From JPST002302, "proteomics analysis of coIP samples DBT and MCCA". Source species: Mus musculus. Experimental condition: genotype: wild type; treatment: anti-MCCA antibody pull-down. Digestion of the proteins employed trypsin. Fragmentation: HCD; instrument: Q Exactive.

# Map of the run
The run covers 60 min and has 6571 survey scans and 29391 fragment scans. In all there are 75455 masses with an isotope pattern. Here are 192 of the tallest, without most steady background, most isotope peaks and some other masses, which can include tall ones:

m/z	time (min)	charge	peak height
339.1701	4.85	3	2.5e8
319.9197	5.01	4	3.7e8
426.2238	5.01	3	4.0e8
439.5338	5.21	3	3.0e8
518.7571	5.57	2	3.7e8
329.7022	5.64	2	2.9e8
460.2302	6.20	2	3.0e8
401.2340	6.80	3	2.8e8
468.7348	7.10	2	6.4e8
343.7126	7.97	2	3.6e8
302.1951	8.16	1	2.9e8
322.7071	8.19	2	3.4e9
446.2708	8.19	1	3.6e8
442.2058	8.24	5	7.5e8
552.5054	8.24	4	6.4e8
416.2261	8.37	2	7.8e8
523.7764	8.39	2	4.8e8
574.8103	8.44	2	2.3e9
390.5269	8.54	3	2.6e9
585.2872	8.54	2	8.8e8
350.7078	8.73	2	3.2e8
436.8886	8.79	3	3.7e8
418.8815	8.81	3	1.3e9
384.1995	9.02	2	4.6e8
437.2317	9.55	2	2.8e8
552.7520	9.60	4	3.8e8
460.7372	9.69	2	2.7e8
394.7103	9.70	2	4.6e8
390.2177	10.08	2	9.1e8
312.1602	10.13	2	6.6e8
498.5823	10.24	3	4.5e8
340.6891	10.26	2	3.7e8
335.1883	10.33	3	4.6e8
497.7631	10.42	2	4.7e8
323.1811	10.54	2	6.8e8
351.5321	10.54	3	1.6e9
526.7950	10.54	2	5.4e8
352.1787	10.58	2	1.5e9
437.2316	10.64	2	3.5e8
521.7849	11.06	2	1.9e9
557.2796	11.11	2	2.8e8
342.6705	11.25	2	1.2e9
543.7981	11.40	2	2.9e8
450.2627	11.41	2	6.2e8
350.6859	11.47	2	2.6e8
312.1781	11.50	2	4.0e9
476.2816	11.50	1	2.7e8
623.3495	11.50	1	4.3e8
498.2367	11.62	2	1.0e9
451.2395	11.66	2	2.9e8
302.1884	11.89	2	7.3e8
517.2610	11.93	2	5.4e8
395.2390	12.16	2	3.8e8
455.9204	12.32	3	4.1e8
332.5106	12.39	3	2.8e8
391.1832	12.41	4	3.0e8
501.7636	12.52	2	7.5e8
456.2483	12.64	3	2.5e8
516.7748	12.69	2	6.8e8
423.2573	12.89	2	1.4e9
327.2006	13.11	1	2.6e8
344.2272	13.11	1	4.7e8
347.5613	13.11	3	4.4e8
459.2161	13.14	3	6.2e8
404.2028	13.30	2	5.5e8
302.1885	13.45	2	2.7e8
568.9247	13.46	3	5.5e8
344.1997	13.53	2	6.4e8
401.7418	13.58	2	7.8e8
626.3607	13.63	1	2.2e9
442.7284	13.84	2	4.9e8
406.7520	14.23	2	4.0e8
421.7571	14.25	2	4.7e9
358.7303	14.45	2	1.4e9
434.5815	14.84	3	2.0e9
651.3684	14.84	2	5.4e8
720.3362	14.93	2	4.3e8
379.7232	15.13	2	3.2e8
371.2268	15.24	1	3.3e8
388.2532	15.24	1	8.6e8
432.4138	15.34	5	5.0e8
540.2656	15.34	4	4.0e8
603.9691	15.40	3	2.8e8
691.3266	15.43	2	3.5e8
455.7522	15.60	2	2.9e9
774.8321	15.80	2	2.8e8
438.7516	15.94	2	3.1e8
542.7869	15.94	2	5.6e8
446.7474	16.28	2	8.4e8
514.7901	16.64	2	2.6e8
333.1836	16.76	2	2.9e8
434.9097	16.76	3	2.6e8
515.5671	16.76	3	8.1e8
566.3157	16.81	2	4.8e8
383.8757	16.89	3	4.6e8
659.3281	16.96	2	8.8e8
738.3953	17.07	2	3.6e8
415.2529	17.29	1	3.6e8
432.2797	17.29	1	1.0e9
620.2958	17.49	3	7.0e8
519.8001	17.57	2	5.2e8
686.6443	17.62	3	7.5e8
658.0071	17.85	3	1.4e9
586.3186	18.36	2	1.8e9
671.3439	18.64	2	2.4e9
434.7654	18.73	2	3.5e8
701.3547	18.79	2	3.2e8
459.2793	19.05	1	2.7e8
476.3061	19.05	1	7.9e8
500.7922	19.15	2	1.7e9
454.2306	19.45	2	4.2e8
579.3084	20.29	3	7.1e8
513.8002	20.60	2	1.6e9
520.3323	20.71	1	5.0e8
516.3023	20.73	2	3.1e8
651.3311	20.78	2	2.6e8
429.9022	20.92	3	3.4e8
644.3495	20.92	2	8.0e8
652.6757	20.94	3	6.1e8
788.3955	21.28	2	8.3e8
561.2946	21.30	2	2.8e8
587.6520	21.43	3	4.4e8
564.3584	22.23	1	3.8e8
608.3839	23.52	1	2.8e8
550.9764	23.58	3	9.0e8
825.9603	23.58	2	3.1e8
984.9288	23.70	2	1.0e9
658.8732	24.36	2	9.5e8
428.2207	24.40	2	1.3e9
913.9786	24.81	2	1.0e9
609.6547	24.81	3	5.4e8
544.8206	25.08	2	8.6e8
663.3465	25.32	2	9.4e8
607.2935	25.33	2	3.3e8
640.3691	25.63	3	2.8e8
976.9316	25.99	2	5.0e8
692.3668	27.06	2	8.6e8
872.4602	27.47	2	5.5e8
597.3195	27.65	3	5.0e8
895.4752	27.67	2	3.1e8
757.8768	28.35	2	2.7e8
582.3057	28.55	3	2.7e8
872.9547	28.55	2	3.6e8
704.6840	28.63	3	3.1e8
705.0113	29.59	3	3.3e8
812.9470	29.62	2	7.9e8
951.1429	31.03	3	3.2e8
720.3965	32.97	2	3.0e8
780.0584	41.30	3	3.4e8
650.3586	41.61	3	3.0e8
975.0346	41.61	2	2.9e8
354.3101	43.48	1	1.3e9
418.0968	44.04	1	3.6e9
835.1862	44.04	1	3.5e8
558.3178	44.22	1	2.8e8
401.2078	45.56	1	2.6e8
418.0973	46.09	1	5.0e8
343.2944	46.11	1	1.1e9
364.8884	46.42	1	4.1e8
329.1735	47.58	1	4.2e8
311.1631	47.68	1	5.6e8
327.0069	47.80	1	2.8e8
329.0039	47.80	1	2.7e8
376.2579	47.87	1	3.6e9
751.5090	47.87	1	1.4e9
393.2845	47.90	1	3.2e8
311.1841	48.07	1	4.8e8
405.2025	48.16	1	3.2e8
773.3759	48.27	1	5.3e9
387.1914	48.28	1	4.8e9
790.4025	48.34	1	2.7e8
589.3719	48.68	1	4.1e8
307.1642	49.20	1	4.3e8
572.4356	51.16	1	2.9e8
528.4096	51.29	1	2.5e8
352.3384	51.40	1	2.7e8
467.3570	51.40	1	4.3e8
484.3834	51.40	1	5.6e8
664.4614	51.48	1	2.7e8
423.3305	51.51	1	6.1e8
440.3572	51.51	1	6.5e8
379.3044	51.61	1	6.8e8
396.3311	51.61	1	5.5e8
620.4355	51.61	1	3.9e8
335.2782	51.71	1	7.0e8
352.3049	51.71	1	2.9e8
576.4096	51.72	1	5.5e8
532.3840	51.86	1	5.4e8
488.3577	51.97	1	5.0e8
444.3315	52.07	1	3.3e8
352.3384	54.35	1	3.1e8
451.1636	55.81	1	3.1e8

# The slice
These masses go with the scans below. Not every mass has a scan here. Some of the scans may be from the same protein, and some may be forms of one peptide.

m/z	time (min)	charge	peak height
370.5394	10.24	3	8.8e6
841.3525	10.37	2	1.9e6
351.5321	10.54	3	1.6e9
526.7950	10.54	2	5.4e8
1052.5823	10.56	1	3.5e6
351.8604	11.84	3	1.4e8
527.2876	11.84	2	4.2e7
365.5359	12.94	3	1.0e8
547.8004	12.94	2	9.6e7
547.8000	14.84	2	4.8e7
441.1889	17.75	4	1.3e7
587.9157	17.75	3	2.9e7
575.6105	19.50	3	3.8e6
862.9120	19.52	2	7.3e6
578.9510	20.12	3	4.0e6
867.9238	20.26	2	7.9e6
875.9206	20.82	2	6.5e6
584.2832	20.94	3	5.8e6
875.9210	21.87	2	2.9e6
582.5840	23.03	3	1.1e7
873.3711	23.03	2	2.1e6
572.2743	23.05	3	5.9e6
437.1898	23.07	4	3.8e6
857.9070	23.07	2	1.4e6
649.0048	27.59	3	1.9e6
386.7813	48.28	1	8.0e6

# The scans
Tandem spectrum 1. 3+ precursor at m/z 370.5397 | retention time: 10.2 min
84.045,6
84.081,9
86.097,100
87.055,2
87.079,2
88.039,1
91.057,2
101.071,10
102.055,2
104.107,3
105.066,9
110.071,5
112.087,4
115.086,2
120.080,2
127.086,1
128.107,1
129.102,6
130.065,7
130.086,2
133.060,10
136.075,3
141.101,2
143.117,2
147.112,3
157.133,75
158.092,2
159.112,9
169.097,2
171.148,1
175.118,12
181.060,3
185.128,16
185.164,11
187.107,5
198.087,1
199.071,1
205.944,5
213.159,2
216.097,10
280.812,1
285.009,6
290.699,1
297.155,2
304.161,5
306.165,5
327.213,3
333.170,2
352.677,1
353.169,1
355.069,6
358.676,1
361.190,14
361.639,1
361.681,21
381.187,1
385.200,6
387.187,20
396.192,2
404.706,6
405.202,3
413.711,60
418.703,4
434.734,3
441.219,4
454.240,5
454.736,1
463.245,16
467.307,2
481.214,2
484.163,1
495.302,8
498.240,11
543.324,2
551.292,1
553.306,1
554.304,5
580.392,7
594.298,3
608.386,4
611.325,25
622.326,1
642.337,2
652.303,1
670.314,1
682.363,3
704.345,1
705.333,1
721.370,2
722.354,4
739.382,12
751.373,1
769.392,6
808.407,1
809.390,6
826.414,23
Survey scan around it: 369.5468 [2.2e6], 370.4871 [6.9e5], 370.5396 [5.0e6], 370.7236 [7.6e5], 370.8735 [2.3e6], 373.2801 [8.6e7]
Putative peptide: ALVSQLH(cam)ER (more likely than not)
Protein: Methylcrotonoyl-CoA carboxylase beta chain, mitochondrial (Mccc2, Q3ULD5), if the peptide is right
Peak assignments: L/I immonium (86.097), a_2 (157.133), y_6^2 (413.711), y_4 (611.325), y_6 (826.414), y_5-NH3^2 (361.681), y_7^2 (463.245), b_2 (185.128), y_5-H2O^2 (361.190), y_1 (175.118), y_5 (739.382), internal-LV-CO (185.164), y_3 (498.240), Q immonium (101.071), internal-SQ (216.097), internal-VS-CO (159.112), E-H2O immonium (84.045), y_6-H2O^2 (404.706), y_6-NH3 (809.390), H immonium (110.071), y_4^2 (306.165), internal-VS (187.107), y_7-H2O^2 (454.240), y_2 (304.161), R-NH3 immonium (112.087), y_5-NH3 (722.354), y_6-NH3^2 (405.202), y_4-NH3 (594.298), internal-LV (213.159), internal-VS-H2O (169.097), y_3-NH3 (481.214), E immonium (102.055), y_1-NH3 (158.092), y_5-H2O (721.370), y_6-H2O (808.407), y_7-NH3^2 (454.736), internal-SQ-H2O (198.087)

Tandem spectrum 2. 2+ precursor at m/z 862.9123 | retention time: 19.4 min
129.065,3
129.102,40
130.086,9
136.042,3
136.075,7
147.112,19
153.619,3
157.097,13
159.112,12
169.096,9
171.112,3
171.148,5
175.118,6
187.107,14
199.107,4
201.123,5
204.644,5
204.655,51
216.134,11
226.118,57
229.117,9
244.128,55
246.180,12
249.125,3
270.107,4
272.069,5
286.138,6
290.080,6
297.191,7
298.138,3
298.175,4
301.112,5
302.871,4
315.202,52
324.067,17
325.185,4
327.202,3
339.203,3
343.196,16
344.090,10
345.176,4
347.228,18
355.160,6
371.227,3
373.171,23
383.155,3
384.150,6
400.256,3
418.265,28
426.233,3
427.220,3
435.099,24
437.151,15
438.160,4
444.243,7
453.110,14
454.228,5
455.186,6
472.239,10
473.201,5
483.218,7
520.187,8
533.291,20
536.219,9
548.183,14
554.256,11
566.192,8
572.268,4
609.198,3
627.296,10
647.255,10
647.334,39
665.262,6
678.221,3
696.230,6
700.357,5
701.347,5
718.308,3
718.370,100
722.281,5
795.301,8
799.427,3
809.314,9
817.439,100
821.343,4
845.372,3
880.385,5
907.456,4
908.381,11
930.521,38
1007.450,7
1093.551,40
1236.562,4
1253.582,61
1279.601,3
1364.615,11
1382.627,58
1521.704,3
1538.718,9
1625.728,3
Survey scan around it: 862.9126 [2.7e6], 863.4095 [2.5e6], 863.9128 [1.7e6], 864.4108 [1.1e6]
Putative peptide: VSGVEC(cam)M(diox)IVANDATVK (highly likely)
Protein: Methylcrotonoyl-CoA carboxylase beta chain, mitochondrial (Mccc2, Q3ULD5)
Peak assignments: y_8 (817.439), y_7 (718.370), y_11 (1253.582), y_12 (1382.627), b_3-H2O (226.118), b_3 (244.128), a_4 (315.202), y_10 (1093.551), y_1-H2O (129.102), y_6 (647.334), y_9 (930.521), y_4 (418.265), internal-EC(cam)M(diox)-H2O (435.099), internal-SGVE (373.171), y_5 (533.291), y_1 (147.112), y_3 (347.228), internal-C(cam)M(diox) (324.067), b_4 (343.196), internal-C(cam)M(diox)I (437.151), b_2 (187.107), internal-EC(cam)M(diox) (453.110), internal-GV (157.097), y_2 (246.180), a_2 (159.112), y_12-H2O (1364.615), a_3 (216.134), b_8 (908.381), y_11^2 (627.296), b_5 (472.239), y_14 (1538.718), b_2-H2O (169.096), internal-C(cam)M(diox)IV (536.219), y_1-NH3 (130.086), internal-VE (229.117), b_7 (795.301), internal-EC(cam)M(diox)I (566.192), b_9 (1007.450), a_5 (444.243), internal-EC(cam) (290.080), internal-GVE (286.138), internal-AND (301.112), internal-TV (201.123), a_8 (880.385), b_5-H2O (454.228), internal-EC(cam)-H2O (272.069), y_7-H2O (700.357), y_7-NH3 (701.347), y_11-NH3 (1236.562), b_4-H2O (325.185), internal-VA (171.112), y_8-H2O (799.427), y_4-H2O (400.256)

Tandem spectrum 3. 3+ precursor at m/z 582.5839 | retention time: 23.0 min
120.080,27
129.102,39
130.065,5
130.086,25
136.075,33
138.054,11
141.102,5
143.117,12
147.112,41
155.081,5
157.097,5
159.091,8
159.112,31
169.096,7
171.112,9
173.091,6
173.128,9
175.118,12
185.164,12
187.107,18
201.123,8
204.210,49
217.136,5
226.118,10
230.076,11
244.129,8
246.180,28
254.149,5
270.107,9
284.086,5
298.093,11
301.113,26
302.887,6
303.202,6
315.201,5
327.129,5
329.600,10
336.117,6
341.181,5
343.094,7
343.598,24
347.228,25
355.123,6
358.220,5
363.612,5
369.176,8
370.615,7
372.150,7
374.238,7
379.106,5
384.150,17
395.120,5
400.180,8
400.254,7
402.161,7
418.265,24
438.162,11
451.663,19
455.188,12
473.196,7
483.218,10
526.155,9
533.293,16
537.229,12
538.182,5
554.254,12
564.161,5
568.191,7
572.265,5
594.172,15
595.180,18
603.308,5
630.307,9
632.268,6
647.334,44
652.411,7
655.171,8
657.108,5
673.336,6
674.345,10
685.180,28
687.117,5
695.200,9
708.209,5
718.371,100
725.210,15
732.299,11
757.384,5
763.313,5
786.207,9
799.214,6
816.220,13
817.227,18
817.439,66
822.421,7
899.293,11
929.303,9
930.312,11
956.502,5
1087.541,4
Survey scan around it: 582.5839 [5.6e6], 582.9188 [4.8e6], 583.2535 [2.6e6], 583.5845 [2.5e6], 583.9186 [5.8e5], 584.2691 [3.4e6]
Relative to scan 2, the neutral mass is about 20.92 Da heavier. The peaks in common include that scan's y_1, y_2, y_3, y_4, y_5, y_6, y_7 and y_8. Shifted by that mass: scan 2's b_7 to 816.220, b_8 to 929.303.
Putative peptide: VSGVEC(cam)MIVANDATVK with an iron(III) ion in place of three protons (+52.911 Da); the site is not settled (highly likely)
Protein: Methylcrotonoyl-CoA carboxylase beta chain, mitochondrial (Mccc2, Q3ULD5)
Peak assignments: y_7 (718.371), y_8 (817.439), y_6 (647.334), y_1 (147.112), y_1-H2O (129.102), a_2 (159.112), b_6 (685.180), y_2 (246.180), internal-AND (301.113), y_1-NH3 (130.086), y_3 (347.228), y_4 (418.265), b_2 (187.107), y_5 (533.293), b_7 (816.220), b_8+i (930.312), b_3-H2O (226.118), b_8 (929.303), y_6-NH3 (630.307), y_4-NH3^2 (201.123), b_3 (244.129), internal-VAND (400.180), internal-NDAT (402.161), b_2-H2O (169.096), internal-ANDA (372.150), y_4-H2O (400.254)

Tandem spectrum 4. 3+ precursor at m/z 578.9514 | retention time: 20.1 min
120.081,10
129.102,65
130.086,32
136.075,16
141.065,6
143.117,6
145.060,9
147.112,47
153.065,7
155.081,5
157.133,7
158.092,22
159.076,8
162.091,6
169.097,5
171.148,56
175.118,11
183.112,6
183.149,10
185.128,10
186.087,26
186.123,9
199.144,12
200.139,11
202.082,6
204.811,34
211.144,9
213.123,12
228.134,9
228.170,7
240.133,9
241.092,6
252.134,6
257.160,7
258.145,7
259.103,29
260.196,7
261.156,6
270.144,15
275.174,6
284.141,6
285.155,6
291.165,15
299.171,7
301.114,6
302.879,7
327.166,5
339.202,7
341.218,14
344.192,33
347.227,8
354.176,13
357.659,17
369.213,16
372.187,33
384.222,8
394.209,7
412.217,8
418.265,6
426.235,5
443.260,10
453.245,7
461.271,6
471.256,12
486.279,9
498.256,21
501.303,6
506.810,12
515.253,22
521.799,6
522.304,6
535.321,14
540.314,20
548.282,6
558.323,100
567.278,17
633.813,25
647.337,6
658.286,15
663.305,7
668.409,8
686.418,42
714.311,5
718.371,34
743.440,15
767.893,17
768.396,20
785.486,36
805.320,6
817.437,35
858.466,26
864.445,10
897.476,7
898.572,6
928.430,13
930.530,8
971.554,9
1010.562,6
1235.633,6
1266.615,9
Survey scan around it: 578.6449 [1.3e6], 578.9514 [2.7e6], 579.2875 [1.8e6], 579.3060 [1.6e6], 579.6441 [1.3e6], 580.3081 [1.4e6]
Against scan 2, the neutral mass is about 10.02 Da heavier. The peaks in common include that scan's y_1, y_3, y_4, y_6, y_7, y_8 and y_9. Moved by the same mass: that scan's b_7 to 805.320.
Putative peptide: (+26)-VSGVEC(cam)M(ox)IVANDATVK (highly likely)
Protein: Methylcrotonoyl-CoA carboxylase beta chain, mitochondrial (Mccc2, Q3ULD5)
Peak assignments: y_1-H2O (129.102), y_1 (147.112), y_8 (817.437), y_7 (718.371), y_1-NH3 (130.086), b_5 (498.256), b_4 (369.213), b_6 (658.286), b_3 (270.144), a_4 (341.218), b_2 (213.123), a_2 (185.128), y_3 (347.227), y_9 (930.530), y_5-H2O^2 (258.145), y_2-H2O (228.170), y_6 (647.337), b_7 (805.320), y_4 (418.265), b_3-H2O (252.134)

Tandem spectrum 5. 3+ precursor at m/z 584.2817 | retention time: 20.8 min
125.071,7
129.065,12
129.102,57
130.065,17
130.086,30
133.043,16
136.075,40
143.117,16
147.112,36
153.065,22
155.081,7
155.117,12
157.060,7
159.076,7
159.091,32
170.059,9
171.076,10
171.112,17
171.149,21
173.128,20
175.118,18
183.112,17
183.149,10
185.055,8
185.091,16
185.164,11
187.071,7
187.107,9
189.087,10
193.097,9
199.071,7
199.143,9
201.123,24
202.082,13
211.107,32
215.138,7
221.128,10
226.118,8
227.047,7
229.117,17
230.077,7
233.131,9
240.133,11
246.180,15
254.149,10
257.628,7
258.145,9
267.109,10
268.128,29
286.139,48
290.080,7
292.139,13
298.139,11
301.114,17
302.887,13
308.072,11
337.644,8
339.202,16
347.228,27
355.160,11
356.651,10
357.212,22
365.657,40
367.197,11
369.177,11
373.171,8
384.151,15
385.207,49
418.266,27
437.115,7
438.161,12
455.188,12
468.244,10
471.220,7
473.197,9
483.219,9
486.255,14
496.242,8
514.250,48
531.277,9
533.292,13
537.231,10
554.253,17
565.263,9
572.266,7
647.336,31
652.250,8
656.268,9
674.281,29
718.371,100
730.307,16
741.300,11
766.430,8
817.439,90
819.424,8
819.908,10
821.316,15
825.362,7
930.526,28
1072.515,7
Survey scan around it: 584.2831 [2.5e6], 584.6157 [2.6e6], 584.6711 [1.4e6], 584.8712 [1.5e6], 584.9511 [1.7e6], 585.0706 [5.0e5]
Relative to scan 4, the neutral mass is about 15.99 Da heavier. Shared peaks include that scan's y_1, y_3, y_4, y_6, y_7, y_8 and y_9. Moved by the same mass: that scan's b_2 to 229.117, b_3 to 286.139, b_4 to 385.207, b_5 to 514.250, b_6 to 674.281.
Putative peptide: (ac)-VSGVEC(cam)M(ox)IVANDATVK (highly likely)
Protein: Methylcrotonoyl-CoA carboxylase beta chain, mitochondrial (Mccc2, Q3ULD5)
Peak assignments: y_7 (718.371), y_8 (817.439), y_1-H2O (129.102), b_4 (385.207), b_3 (286.139), b_5 (514.250), y_1 (147.112), b_2-H2O (211.107), y_6 (647.336), y_1-NH3 (130.086), b_6 (674.281), b_3-H2O (268.128), y_9 (930.526), y_3 (347.228), y_4 (418.266), a_2 (201.123), a_4 (357.212), internal-VA (171.112), internal-AND (301.114), b_2 (229.117), C(cam) immonium (133.043), internal-VA-CO (143.117), y_2 (246.180), b_7 (821.316), a_5 (486.255), internal-ND-CO (202.082), y_5 (533.292), internal-C(cam)M(ox) (308.072), b_4-H2O (367.197), a_3 (258.145), b_6-H2O (656.268), internal-SGVE (373.171), b_5-H2O (496.242), internal-DA-CO (159.076), internal-DA (187.071), internal-EC(cam) (290.080), internal-EC(cam)M(ox) (437.115), internal-ND (230.077)

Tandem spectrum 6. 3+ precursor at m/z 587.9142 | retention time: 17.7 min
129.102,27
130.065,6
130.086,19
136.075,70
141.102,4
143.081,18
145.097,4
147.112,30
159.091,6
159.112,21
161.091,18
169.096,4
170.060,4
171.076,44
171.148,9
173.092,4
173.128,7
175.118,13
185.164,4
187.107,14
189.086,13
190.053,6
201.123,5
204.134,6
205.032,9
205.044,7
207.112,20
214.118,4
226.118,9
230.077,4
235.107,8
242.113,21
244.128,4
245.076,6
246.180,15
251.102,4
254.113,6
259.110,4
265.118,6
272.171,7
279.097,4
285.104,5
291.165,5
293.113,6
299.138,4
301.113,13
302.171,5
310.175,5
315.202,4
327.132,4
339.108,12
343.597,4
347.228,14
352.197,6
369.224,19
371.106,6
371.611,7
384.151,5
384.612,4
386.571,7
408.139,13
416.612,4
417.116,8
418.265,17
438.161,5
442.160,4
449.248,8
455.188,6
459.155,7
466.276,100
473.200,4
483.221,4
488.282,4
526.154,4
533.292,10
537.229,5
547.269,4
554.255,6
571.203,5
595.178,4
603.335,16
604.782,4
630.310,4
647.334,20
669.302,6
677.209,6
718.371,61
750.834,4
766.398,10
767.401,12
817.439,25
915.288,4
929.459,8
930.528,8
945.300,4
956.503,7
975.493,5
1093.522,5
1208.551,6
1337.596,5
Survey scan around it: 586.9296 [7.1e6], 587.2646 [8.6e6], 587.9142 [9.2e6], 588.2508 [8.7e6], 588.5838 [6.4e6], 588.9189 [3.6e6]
Against scan 3, this peptide measures about 15.99 Da heavier. The peaks in common include that scan's y_1, y_2, y_3, y_4, y_5, y_6, y_7 and y_8. Shifted by that mass: scan 3's b_8 to 945.300.
Putative peptide: VSGVEC(cam)M(ox)IVANDATVK with an iron(III) ion in place of three protons (+52.911 Da) (unlocalised) (highly likely)
Protein: Methylcrotonoyl-CoA carboxylase beta chain, mitochondrial (Mccc2, Q3ULD5)
Peak assignments: y_7 (718.371), y_1 (147.112), y_1-H2O (129.102), y_8 (817.439), a_2 (159.112), y_6 (647.334), y_1-NH3 (130.086), y_4 (418.265), y_2 (246.180), y_3 (347.228), b_2 (187.107), internal-AND (301.113), y_5 (533.292), b_3-H2O (226.118), y_9 (930.528), y_4-NH3^2 (201.123), b_8 (945.300), y_6-NH3 (630.310), b_2-H2O (169.096), b_3 (244.128)

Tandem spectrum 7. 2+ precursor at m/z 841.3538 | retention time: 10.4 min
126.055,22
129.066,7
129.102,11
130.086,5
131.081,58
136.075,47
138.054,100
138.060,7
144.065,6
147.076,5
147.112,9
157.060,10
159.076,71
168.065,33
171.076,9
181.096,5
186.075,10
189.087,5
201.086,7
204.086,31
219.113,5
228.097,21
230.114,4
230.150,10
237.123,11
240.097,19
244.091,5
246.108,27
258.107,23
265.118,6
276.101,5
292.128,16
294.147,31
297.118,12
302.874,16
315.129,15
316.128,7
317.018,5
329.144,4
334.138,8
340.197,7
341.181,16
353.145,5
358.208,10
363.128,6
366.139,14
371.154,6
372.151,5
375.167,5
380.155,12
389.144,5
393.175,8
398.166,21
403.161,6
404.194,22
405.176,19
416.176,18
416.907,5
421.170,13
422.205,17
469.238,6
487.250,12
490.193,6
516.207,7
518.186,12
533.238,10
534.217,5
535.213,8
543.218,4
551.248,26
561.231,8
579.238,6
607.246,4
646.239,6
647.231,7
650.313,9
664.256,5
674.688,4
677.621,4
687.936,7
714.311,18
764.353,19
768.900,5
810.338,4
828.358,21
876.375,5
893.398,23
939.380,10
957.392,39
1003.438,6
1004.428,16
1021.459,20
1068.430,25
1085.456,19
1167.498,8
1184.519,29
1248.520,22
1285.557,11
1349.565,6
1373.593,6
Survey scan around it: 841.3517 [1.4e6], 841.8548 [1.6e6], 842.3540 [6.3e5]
Putative peptide: SASSTYQENYEQM(ox)K (almost certain)
Protein: Methylcrotonoyl-CoA carboxylase beta chain, mitochondrial (Mccc2, Q3ULD5)
Peak assignments: b_2 (159.076), a_2 (131.081), Y immonium (136.075), y_7 (957.392), y_2 (294.147), y_9-CH4SO (1184.519), b_3 (246.108), y_4 (551.248), y_8-NH3 (1068.430), y_7-CH4SO (893.398), y_3-H2O (404.194), y_9 (1248.520), y_6 (828.358), b_3-H2O (228.097), y_8-CH4SO (1021.459), y_8 (1085.456), y_3-NH3 (405.176), y_6-CH4SO (764.353), b_5-H2O (416.176), y_5 (714.311), y_3 (422.205), b_4-H2O (315.129), internal-YQE (421.170), y_4-CH4SO (487.250), y_1-H2O (129.102), y_7-H2O (939.380), y_4-H2O (533.238), y_2-CH4SO (230.150), y_3-CH4SO (358.208), y_5-CH4SO (650.313), y_1 (147.112), internal-YQEN (535.213), internal-TYQ (393.175), y_10 (1349.565), b_6-H2O (579.238), internal-YQE-H2O (403.161), internal-QEN (372.151), internal-TYQ-H2O (375.167), y_4-NH3 (534.217), y_1-NH3 (130.086), y_6-H2O (810.338)

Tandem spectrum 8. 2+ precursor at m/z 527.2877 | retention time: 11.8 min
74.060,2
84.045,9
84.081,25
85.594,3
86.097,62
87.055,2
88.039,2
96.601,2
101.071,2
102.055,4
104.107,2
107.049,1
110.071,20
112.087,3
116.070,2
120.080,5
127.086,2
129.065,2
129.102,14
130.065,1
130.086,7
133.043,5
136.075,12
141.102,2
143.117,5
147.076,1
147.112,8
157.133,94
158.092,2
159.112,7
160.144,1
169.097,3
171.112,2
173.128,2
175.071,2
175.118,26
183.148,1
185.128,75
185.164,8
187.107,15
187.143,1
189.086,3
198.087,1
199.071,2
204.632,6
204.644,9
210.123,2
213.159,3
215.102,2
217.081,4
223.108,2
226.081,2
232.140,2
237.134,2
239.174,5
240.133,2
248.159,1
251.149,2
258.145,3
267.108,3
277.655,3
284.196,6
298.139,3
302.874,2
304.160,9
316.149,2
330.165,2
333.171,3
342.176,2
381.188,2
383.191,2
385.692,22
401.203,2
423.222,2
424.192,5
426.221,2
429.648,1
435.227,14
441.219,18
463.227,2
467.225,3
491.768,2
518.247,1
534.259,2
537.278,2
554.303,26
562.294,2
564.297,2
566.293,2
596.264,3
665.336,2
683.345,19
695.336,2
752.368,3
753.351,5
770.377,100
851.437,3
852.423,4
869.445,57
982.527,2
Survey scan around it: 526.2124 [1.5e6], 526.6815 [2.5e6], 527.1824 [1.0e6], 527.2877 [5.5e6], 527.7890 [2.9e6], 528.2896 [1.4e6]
Putative peptide: ALVSQ(deam)LHER (almost certain)
Protein: Methylcrotonoyl-CoA carboxylase beta chain, mitochondrial (Mccc2, Q3ULD5)
Peak assignments: y_6 (770.377), a_2 (157.133), b_2 (185.128), L/I immonium (86.097), y_7 (869.445), y_4 (554.303), y_1 (175.118), y_6^2 (385.692), H immonium (110.071), y_5 (683.345), y_3 (441.219), internal-VS (187.107), y_7^2 (435.227), y_2 (304.160), E-H2O immonium (84.045), internal-LV-CO (185.164), internal-VS-CO (159.112), b_3 (284.196), y_6-NH3 (753.351), y_3-NH3 (424.192), E immonium (102.055), y_7-NH3 (852.423), internal-SQ(deam) (217.081), y_6-H2O (752.368), internal-VSQ(deam)-H2O (298.139), y_4^2 (277.655), internal-VS-H2O (169.097), internal-LV (213.159), internal-HE (267.108), y_7-H2O (851.437), internal-SQ(deam)-CO (189.086), y_5-H2O^2 (333.171), R-NH3 immonium (112.087), internal-SQ(deam)LH (467.225), y_7-H2O^2 (426.221), internal-VSQ(deam) (316.149), y_5^2 (342.176), y_8^2 (491.768), y_1-NH3 (158.092), internal-LH (251.149), y_4-NH3 (537.278), internal-SQ(deam)-H2O (199.071), y_5-H2O (665.336), y_8 (982.527), internal-SQ(deam)L (330.165)

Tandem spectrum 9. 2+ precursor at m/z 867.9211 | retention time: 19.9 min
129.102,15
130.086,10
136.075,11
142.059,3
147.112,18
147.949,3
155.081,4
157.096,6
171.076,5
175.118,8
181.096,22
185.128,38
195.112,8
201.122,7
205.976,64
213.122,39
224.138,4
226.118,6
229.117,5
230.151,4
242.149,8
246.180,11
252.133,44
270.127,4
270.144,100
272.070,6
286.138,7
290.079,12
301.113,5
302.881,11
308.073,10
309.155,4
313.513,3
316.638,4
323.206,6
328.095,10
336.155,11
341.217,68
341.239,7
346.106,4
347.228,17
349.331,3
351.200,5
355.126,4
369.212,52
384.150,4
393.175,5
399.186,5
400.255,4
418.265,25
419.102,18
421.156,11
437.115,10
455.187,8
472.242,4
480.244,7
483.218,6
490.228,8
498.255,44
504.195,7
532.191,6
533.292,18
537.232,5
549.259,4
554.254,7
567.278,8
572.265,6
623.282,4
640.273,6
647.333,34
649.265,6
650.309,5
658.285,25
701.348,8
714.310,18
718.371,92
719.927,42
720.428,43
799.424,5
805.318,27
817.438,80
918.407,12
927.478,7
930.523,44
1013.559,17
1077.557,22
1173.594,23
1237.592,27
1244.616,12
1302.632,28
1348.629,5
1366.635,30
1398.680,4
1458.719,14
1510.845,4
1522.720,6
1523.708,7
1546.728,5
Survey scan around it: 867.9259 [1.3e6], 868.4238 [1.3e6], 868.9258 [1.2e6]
The same neutral mass as scan 4, at another charge and at about the same time. Shared peaks include scan 4's b_7, y_1, y_3, y_4, y_6, y_7, y_8 and y_9.
Putative peptide: (+26)-VSGVEC(cam)M(ox)IVANDATVK (highly likely)
Protein: Methylcrotonoyl-CoA carboxylase beta chain, mitochondrial (Mccc2, Q3ULD5)
Peak assignments: b_3 (270.144), y_7 (718.371), y_8 (817.438), a_4 (341.217), b_4 (369.212), b_5 (498.255), b_3-H2O (252.133), y_9 (930.523), b_2 (213.122), a_2 (185.128), y_6 (647.333), y_12 (1366.635), y_12-CH4SO (1302.632), b_7 (805.318), y_11 (1237.592), b_6 (658.285), y_4 (418.265), y_11-CH4SO (1173.594), y_10 (1077.557), y_5 (533.292), internal-EC(cam)M(ox)-H2O (419.102), y_1 (147.112), y_10-CH4SO (1013.559), y_3 (347.228), y_1-H2O (129.102), y_14-CH4SO (1458.719), internal-EC(cam) (290.079), b_8 (918.407), internal-C(cam)M(ox)I (421.156), y_2 (246.180), y_1-NH3 (130.086), internal-EC(cam)M(ox) (437.115), internal-C(cam)M(ox) (308.073), a_3 (242.149), y_7-NH3 (701.348), b_2-H2O (195.112), internal-TV (201.122), internal-GVE (286.138), b_5-H2O (480.244), y_14 (1522.720), internal-EC(cam)-H2O (272.070), b_6-H2O (640.273), internal-GV (157.096), y_12-H2O (1348.629), b_4-H2O (351.200), internal-AND (301.113), y_8-H2O (799.424), internal-VE (229.117), y_4-H2O (400.255)

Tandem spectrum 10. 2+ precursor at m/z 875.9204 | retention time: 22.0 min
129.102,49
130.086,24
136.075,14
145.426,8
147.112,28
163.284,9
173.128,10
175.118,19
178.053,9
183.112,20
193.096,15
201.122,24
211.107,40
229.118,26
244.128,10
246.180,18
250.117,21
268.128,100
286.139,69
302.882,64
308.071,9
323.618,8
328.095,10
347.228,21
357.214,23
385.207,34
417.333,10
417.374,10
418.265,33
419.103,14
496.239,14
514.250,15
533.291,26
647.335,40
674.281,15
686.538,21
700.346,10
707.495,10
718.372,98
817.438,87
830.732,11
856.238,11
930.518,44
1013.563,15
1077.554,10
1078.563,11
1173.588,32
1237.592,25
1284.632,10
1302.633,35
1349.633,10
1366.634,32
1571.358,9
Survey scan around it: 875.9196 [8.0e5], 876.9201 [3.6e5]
Same neutral mass as scan 5, in a different charge state. Shared peaks include scan 5's y_2, y_3, y_4, y_5, y_6, y_7, y_8 and y_9.
Putative peptide: (ac)-VSGVEC(cam)M(ox)IVANDATVK (highly likely)
Protein: Methylcrotonoyl-CoA carboxylase beta chain, mitochondrial (Mccc2, Q3ULD5)
Peak assignments: b_3-H2O (268.128), y_7 (718.372), y_8 (817.438), b_3 (286.139), y_1-H2O (129.102), y_9 (930.518), y_6 (647.335), b_2-H2O (211.107), y_12-CH4SO (1302.633), b_4 (385.207), y_4 (418.265), y_12 (1366.634), y_11-CH4SO (1173.588), y_1 (147.112), y_5 (533.291), b_2 (229.118), y_11 (1237.592), y_1-NH3 (130.086), a_2 (201.122), a_4 (357.214), y_3 (347.228), y_2 (246.180), b_5 (514.250), y_10-CH4SO (1013.563), b_6 (674.281), b_5-H2O (496.239), y_10+i (1078.563), y_10 (1077.554), internal-SGV (244.128), internal-C(cam)M(ox) (308.071)

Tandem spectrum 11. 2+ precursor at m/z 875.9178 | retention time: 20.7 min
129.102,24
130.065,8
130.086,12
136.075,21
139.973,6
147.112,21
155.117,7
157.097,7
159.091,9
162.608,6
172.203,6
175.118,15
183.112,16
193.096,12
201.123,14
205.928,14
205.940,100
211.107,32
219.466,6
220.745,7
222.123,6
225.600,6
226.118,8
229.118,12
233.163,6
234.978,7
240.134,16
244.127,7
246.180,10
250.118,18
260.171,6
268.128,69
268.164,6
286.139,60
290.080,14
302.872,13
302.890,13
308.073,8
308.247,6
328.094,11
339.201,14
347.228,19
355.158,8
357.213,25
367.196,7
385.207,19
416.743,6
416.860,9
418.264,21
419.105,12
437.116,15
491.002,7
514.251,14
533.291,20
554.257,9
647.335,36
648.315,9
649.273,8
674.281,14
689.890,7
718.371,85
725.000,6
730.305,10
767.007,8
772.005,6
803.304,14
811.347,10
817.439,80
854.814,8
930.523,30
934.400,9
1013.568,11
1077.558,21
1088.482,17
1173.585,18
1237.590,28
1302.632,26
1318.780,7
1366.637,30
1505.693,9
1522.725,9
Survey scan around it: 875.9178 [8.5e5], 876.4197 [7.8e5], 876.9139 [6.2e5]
Same neutral mass as scan 5, in a different charge state and at about the same time. Shared peaks include scan 5's y_2, y_3, y_4, y_5, y_6, y_7, y_8 and y_9.
Putative peptide: (ac)-VSGVEC(cam)M(ox)IVANDATVK (highly likely)
Protein: Methylcrotonoyl-CoA carboxylase beta chain, mitochondrial (Mccc2, Q3ULD5)
Peak assignments: y_7 (718.371), y_8 (817.439), b_3-H2O (268.128), b_3 (286.139), y_6 (647.335), b_2-H2O (211.107), y_9 (930.523), y_12 (1366.637), y_11 (1237.590), y_12-CH4SO (1302.632), a_4 (357.213), y_1-H2O (129.102), y_4 (418.264), y_10 (1077.558), y_1 (147.112), y_5 (533.291), b_4 (385.207), y_3 (347.228), y_11-CH4SO (1173.585), internal-EC(cam)M(ox) (437.116), a_2 (201.123), internal-EC(cam) (290.080), b_6 (674.281), b_5 (514.251), b_7-H2O (803.304), internal-EC(cam)M(ox)-H2O (419.105), y_1-NH3 (130.086), b_2 (229.118), y_2 (246.180), b_8 (934.400), y_14-NH3 (1505.693), y_14 (1522.725), internal-SGV-H2O (226.118), internal-C(cam)M(ox) (308.073), internal-SGV (244.127), internal-GV (157.097), b_4-H2O (367.196)

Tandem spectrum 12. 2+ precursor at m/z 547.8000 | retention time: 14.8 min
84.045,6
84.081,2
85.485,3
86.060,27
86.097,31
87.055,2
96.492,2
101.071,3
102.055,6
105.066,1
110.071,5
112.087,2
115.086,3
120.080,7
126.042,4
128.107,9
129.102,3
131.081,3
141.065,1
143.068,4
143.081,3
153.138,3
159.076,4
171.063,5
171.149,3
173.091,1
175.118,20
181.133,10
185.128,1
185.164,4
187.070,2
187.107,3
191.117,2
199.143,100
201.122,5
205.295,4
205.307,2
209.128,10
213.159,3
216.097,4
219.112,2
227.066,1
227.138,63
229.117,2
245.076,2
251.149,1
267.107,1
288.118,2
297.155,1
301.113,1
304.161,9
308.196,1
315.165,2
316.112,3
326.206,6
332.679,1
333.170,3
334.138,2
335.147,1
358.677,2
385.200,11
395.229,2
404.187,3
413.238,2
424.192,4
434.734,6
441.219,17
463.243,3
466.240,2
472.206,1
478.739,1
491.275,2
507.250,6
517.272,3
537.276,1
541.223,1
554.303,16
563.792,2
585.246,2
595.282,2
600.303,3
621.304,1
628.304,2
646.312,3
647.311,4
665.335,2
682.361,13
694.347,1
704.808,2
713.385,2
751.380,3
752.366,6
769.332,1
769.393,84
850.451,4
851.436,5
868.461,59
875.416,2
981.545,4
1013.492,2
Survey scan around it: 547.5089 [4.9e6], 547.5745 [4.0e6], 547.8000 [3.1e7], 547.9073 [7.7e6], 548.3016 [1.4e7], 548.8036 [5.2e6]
Against scan 8, the neutral mass is about 41.02 Da heavier. The peaks in common include scan 8's y_1, y_2, y_3 and y_4.
Putative peptide: (ac)-ALVSQLHER (more likely than not)
Protein: Methylcrotonoyl-CoA carboxylase beta chain, mitochondrial (Mccc2, Q3ULD5), if the peptide is right
Peak assignments: a_2 (199.143), y_6 (769.393), b_2 (227.138), y_7 (868.461), L/I immonium (86.097), a_1 (86.060), y_1 (175.118), y_3 (441.219), y_4 (554.303), y_5 (682.361), y_6^2 (385.200), b_2-H2O (209.128), y_2 (304.161), b_3 (326.206), y_7^2 (434.734), y_6-NH3 (752.366), E-H2O immonium (84.045), E immonium (102.055), H immonium (110.071), y_7-NH3 (851.436), internal-LV-CO (185.164), y_8 (981.545), internal-SQ (216.097), y_3-NH3 (424.192), y_7-H2O (850.451), internal-VS (187.107), Q immonium (101.071), y_6-H2O (751.380), internal-LV (213.159), y_5-NH3^2 (333.170), y_5-NH3 (665.335), internal-SQLH (466.240), internal-VSQ (315.165), b_4 (413.238), R-NH3 immonium (112.087), y_8^2 (491.275), b_4-H2O (395.229), y_5-H2O^2 (332.679), b_3-H2O (308.196), internal-HE (267.107), internal-VSQ-H2O (297.155), internal-LH (251.149), y_4-NH3 (537.276)

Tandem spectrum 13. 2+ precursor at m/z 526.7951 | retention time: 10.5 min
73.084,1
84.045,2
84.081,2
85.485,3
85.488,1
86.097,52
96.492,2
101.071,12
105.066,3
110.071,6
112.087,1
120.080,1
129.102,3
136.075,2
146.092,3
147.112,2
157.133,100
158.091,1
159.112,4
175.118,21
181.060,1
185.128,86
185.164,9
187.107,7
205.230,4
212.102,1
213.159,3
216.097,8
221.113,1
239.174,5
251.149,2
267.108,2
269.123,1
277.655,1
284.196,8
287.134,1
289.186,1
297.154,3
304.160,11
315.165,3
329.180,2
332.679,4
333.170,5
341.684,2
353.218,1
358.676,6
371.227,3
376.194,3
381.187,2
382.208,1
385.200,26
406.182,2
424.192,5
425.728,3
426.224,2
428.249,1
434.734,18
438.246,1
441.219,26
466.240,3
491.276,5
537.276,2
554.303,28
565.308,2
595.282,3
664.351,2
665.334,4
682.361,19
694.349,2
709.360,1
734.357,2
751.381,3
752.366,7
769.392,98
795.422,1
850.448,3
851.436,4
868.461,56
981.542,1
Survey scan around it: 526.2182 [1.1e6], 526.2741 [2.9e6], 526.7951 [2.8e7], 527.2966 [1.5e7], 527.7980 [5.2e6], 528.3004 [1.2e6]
Compared with scan 8, this peptide measures about 0.99 Da lighter. The peaks in common include scan 8's b_2, b_3, y_1, y_2, y_3, y_4 and y_4^2. Shifted by that mass, divided by the ion's charge: that scan's y_5 to 682.361, y_5^2 to 341.684, y_6 to 769.392, y_6^2 to 385.200, y_7 to 868.461.
Putative peptide: ALVSQLHER (almost certain)
Protein: Methylcrotonoyl-CoA carboxylase beta chain, mitochondrial (Mccc2, Q3ULD5)
Peak assignments: a_2 (157.133), y_6 (769.392), b_2 (185.128), y_7 (868.461), L/I immonium (86.097), y_4 (554.303), y_6^2 (385.200), y_3 (441.219), y_1 (175.118), y_5 (682.361), y_7^2 (434.734), Q immonium (101.071), y_2 (304.160), internal-LV-CO (185.164), b_3 (284.196), internal-SQ (216.097), y_6-NH3 (752.366), internal-VS (187.107), H immonium (110.071), y_3-NH3 (424.192), y_5-NH3^2 (333.170), y_8^2 (491.276), y_5-H2O^2 (332.679), y_5-NH3 (665.334), internal-VS-CO (159.112), y_7-NH3 (851.436), y_7-H2O^2 (425.728), y_6-H2O (751.381), y_7-H2O (850.448), internal-VSQ-H2O (297.154), internal-VSQ (315.165), internal-LV (213.159), y_6-H2O^2 (376.194), internal-SQLH (466.240), b_4 (371.227), y_5^2 (341.684), E-H2O immonium (84.045), internal-LH (251.149), internal-HE (267.108), y_4-NH3 (537.276), y_5-H2O (664.351), internal-SQL (329.180), y_7-NH3^2 (426.224), y_2-NH3 (287.134), b_4-H2O (353.218), y_4^2 (277.655), R-NH3 immonium (112.087), internal-LVSQ (428.249), y_8 (981.542), y_1-NH3 (158.091)

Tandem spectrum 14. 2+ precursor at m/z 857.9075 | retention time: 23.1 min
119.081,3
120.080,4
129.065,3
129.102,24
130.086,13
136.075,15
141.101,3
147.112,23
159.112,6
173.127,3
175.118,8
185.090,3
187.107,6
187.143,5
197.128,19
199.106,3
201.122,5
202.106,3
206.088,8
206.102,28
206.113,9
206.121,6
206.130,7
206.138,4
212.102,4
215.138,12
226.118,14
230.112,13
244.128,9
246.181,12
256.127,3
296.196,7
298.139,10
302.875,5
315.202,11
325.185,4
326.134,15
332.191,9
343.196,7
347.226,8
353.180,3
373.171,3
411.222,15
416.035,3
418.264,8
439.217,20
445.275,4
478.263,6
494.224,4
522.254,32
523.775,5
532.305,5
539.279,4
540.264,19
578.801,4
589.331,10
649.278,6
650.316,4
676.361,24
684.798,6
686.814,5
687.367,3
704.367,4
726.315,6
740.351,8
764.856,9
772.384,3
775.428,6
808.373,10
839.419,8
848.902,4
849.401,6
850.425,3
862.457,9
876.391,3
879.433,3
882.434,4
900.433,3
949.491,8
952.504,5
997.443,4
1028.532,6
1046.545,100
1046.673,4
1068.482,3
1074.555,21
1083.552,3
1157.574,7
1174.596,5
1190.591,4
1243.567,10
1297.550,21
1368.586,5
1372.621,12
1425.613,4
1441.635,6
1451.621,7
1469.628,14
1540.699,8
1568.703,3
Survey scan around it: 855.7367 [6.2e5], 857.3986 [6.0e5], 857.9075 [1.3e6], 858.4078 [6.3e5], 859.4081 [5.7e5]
Relative to scan 2, this peptide measures about 10.01 Da lighter. The peaks in common include scan 2's b_2, b_3, b_4, y_1, y_2, y_3 and y_4. Shifted by that mass: scan 2's y_10 to 1083.552, y_11 to 1243.567, y_12 to 1372.621.
Putative peptide: VSGVEC(cam)MIVANDATVK, carrying a sodium ion in place of a proton (+21.982 Da) at an undetermined site (highly likely)
Protein: Methylcrotonoyl-CoA carboxylase beta chain, mitochondrial (Mccc2, Q3ULD5)
Peak assignments: y_1-H2O (129.102), y_1 (147.112), b_12 (1297.550), b_14 (1469.628), b_3-H2O (226.118), y_1-NH3 (130.086), y_12 (1372.621), y_2 (246.181), a_4 (315.202), y_15^2 (808.373), y_11 (1243.567), y_14^2 (764.856), b_3 (244.128), y_7 (740.351), a_15 (1540.699), y_4 (418.264), y_8 (839.419), y_3 (347.226), b_14-H2O (1451.621), b_4 (343.196), a_2 (159.112), b_2 (187.107), precursor-NH3^2 (849.401), a_14 (1441.635), y_9 (952.504), b_13 (1368.586), y_12^2 (686.814), precursor-H2O^2 (848.902), b_4-H2O (325.185), y_10 (1083.552), b_8 (876.391), b_15 (1568.703), internal-SGVE (373.171)

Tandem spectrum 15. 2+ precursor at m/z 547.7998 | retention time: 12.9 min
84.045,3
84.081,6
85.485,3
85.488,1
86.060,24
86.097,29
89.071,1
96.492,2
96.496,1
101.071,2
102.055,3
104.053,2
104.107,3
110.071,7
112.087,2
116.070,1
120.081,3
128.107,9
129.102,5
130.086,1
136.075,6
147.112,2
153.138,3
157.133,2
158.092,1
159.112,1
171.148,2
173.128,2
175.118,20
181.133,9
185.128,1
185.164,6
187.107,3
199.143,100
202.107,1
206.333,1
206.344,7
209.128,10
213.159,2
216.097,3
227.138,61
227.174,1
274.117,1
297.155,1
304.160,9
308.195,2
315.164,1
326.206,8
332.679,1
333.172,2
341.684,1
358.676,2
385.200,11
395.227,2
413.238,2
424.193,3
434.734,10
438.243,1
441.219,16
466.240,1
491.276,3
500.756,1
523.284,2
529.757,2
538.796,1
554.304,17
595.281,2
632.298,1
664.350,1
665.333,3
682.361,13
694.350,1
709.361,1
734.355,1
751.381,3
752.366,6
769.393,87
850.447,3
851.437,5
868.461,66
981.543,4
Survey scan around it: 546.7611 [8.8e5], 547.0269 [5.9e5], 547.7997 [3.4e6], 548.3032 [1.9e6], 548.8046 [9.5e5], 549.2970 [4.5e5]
Relative to scan 13, the neutral mass is about 42.01 Da heavier. The peaks in common include that scan's y_5, y_5^2, y_6, y_6^2, y_7, y_7^2, y_8 and y_8^2. Shifted by that mass: that scan's b_2 to 227.138, b_3 to 326.206, b_4 to 413.238.
Putative peptide: (ac)-ALVSQLHER (highly likely)
Protein: Methylcrotonoyl-CoA carboxylase beta chain, mitochondrial (Mccc2, Q3ULD5)
Peak assignments: a_2 (199.143), y_6 (769.393), y_7 (868.461), b_2 (227.138), L/I immonium (86.097), a_1 (86.060), y_1 (175.118), y_4 (554.304), y_3 (441.219), y_5 (682.361), y_6^2 (385.200), y_7^2 (434.734), b_2-H2O (209.128), y_2 (304.160), b_3 (326.206), H immonium (110.071), y_6-NH3 (752.366), internal-LV-CO (185.164), y_7-NH3 (851.437), y_8 (981.543), internal-SQ (216.097), y_8^2 (491.276), y_5-NH3 (665.333), y_3-NH3 (424.193), internal-VS (187.107), E-H2O immonium (84.045), y_7-H2O (850.447), y_6-H2O (751.381), E immonium (102.055), Q immonium (101.071), b_3-H2O (308.195), internal-LV (213.159), b_4 (413.238), y_5-NH3^2 (333.172), b_4-H2O (395.227), R-NH3 immonium (112.087), b_5-H2O (523.284), internal-VSQ (315.164), internal-VSQ-H2O (297.155), y_5-H2O^2 (332.679), y_5^2 (341.684), internal-SQLH (466.240), internal-VS-CO (159.112), precursor-H2O^2 (538.796), y_5-H2O (664.350), y_1-NH3 (158.092)

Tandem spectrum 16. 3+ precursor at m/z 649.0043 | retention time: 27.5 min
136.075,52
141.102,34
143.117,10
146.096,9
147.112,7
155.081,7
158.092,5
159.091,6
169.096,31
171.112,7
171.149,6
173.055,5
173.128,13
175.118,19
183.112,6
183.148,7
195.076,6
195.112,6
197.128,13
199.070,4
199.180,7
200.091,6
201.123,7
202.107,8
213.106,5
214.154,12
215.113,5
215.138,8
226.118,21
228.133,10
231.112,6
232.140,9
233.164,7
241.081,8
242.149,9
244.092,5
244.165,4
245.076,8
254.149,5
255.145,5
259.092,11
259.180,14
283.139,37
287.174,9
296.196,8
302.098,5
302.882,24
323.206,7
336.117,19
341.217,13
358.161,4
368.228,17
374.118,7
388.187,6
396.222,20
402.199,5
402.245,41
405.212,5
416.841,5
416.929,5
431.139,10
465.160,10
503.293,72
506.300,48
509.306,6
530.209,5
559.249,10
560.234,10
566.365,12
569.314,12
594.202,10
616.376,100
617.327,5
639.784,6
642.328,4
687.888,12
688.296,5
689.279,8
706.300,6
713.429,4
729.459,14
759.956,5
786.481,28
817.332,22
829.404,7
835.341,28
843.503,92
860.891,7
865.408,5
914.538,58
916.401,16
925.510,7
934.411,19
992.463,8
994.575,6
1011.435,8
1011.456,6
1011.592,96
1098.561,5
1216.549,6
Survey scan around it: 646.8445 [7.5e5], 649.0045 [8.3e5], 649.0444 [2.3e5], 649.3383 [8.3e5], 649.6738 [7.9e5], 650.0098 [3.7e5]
Putative peptide: QLYGDEEVPAGGIITGIGR (almost certain)
Protein: Methylcrotonoyl-CoA carboxylase beta chain, mitochondrial (Mccc2, Q3ULD5)
Peak assignments: y_6 (616.376), y_11 (1011.592), y_9 (843.503), y_5 (503.293), y_10 (914.538), Y immonium (136.075), y_11^2 (506.300), y_4 (402.245), internal-PAGG (283.139), internal-PA-CO (141.102), internal-PA (169.096), b_7 (835.341), y_8 (786.481), b_7-H2O (817.332), internal-PAG (226.118), internal-PAGGI (396.222), b_8 (934.411), y_1 (175.118), internal-YGD (336.117), b_8-H2O (916.401), y_7 (729.459), internal-VP (197.128), internal-GGII (341.217), a_2 (214.154), internal-EE (259.092), internal-GGI (228.133), internal-YGDE (465.160), internal-GI-CO (143.117), internal-GDEE (431.139), b_5-H2O (559.249), b_5-NH3 (560.234), b_2 (242.149), y_2 (232.140), b_6-NH3 (689.279), internal-IT (215.138), internal-EE-H2O (241.081), internal-DE (245.076), internal-GI (171.112), internal-DEE (374.118), b_12 (1216.549), internal-PAGGII (509.306), b_6 (706.300), b_3-NH3 (388.187), b_6-H2O (688.296), internal-GD (173.055), y_2-NH3 (215.113), internal-GDE (302.098), y_1-NH3 (158.092), b_3 (405.212), internal-EEV (358.161)

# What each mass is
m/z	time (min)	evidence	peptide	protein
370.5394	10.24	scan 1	ALVSQLH(cam)ER (uncertain)	Mccc2, if the peptide is right
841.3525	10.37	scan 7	SASSTYQENYEQM(ox)K	Mccc2
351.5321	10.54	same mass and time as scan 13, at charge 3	ALVSQLHER	Mccc2
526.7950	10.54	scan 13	ALVSQLHER	Mccc2
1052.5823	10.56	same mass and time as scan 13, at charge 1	ALVSQLHER	Mccc2
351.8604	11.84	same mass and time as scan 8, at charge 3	ALVSQ(deam)LHER	Mccc2
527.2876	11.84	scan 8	ALVSQ(deam)LHER	Mccc2
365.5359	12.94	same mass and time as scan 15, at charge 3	(ac)-ALVSQLHER	Mccc2
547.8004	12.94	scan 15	(ac)-ALVSQLHER	Mccc2
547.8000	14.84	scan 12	(ac)-ALVSQLHER (uncertain)	Mccc2, if the peptide is right
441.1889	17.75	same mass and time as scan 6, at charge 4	VSGVEC(cam)M(ox)IVANDATVK with an iron(III) ion in place of three protons (+52.911 Da) (unlocalised)	Mccc2
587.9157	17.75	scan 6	VSGVEC(cam)M(ox)IVANDATVK with an iron(III) ion in place of three protons (+52.911 Da); the site is not settled	Mccc2
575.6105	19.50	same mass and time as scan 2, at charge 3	VSGVEC(cam)M(diox)IVANDATVK	Mccc2
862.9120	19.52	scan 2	VSGVEC(cam)M(diox)IVANDATVK	Mccc2
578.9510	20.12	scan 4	(+26)-VSGVEC(cam)M(ox)IVANDATVK	Mccc2
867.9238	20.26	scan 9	(+26)-VSGVEC(cam)M(ox)IVANDATVK	Mccc2
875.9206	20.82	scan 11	(ac)-VSGVEC(cam)M(ox)IVANDATVK	Mccc2
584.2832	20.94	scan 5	(ac)-VSGVEC(cam)M(ox)IVANDATVK	Mccc2
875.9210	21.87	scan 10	(ac)-VSGVEC(cam)M(ox)IVANDATVK	Mccc2
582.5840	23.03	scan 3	VSGVEC(cam)MIVANDATVK with an iron(III) ion in place of three protons (+52.911 Da); the site is not settled	Mccc2
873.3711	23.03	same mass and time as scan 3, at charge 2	VSGVEC(cam)MIVANDATVK + an iron(III) ion in place of three protons (+52.911 Da) (site open)	Mccc2
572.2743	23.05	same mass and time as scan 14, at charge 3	VSGVEC(cam)MIVANDATVK plus a sodium ion in place of a proton (+21.982 Da), site not determined	Mccc2
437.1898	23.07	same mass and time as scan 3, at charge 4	VSGVEC(cam)MIVANDATVK + an iron(III) ion in place of three protons (+52.911 Da) (site open)	Mccc2
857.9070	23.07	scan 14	VSGVEC(cam)MIVANDATVK with a sodium ion in place of a proton (+21.982 Da) (unlocalised)	Mccc2
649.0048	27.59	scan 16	QLYGDEEVPAGGIITGIGR	Mccc2
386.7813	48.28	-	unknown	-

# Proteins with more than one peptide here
- Scans 2, 3, 4, 5, 6, 7, 8, 9, 10, 11, 13, 14, 15 and 16: 4 peptides of Methylcrotonoyl-CoA carboxylase beta chain, mitochondrial (Mccc2, Q3ULD5). These scans cover residues 37-59 and 107-141 of its 563 residues. Scans 1 and 12 may belong here too.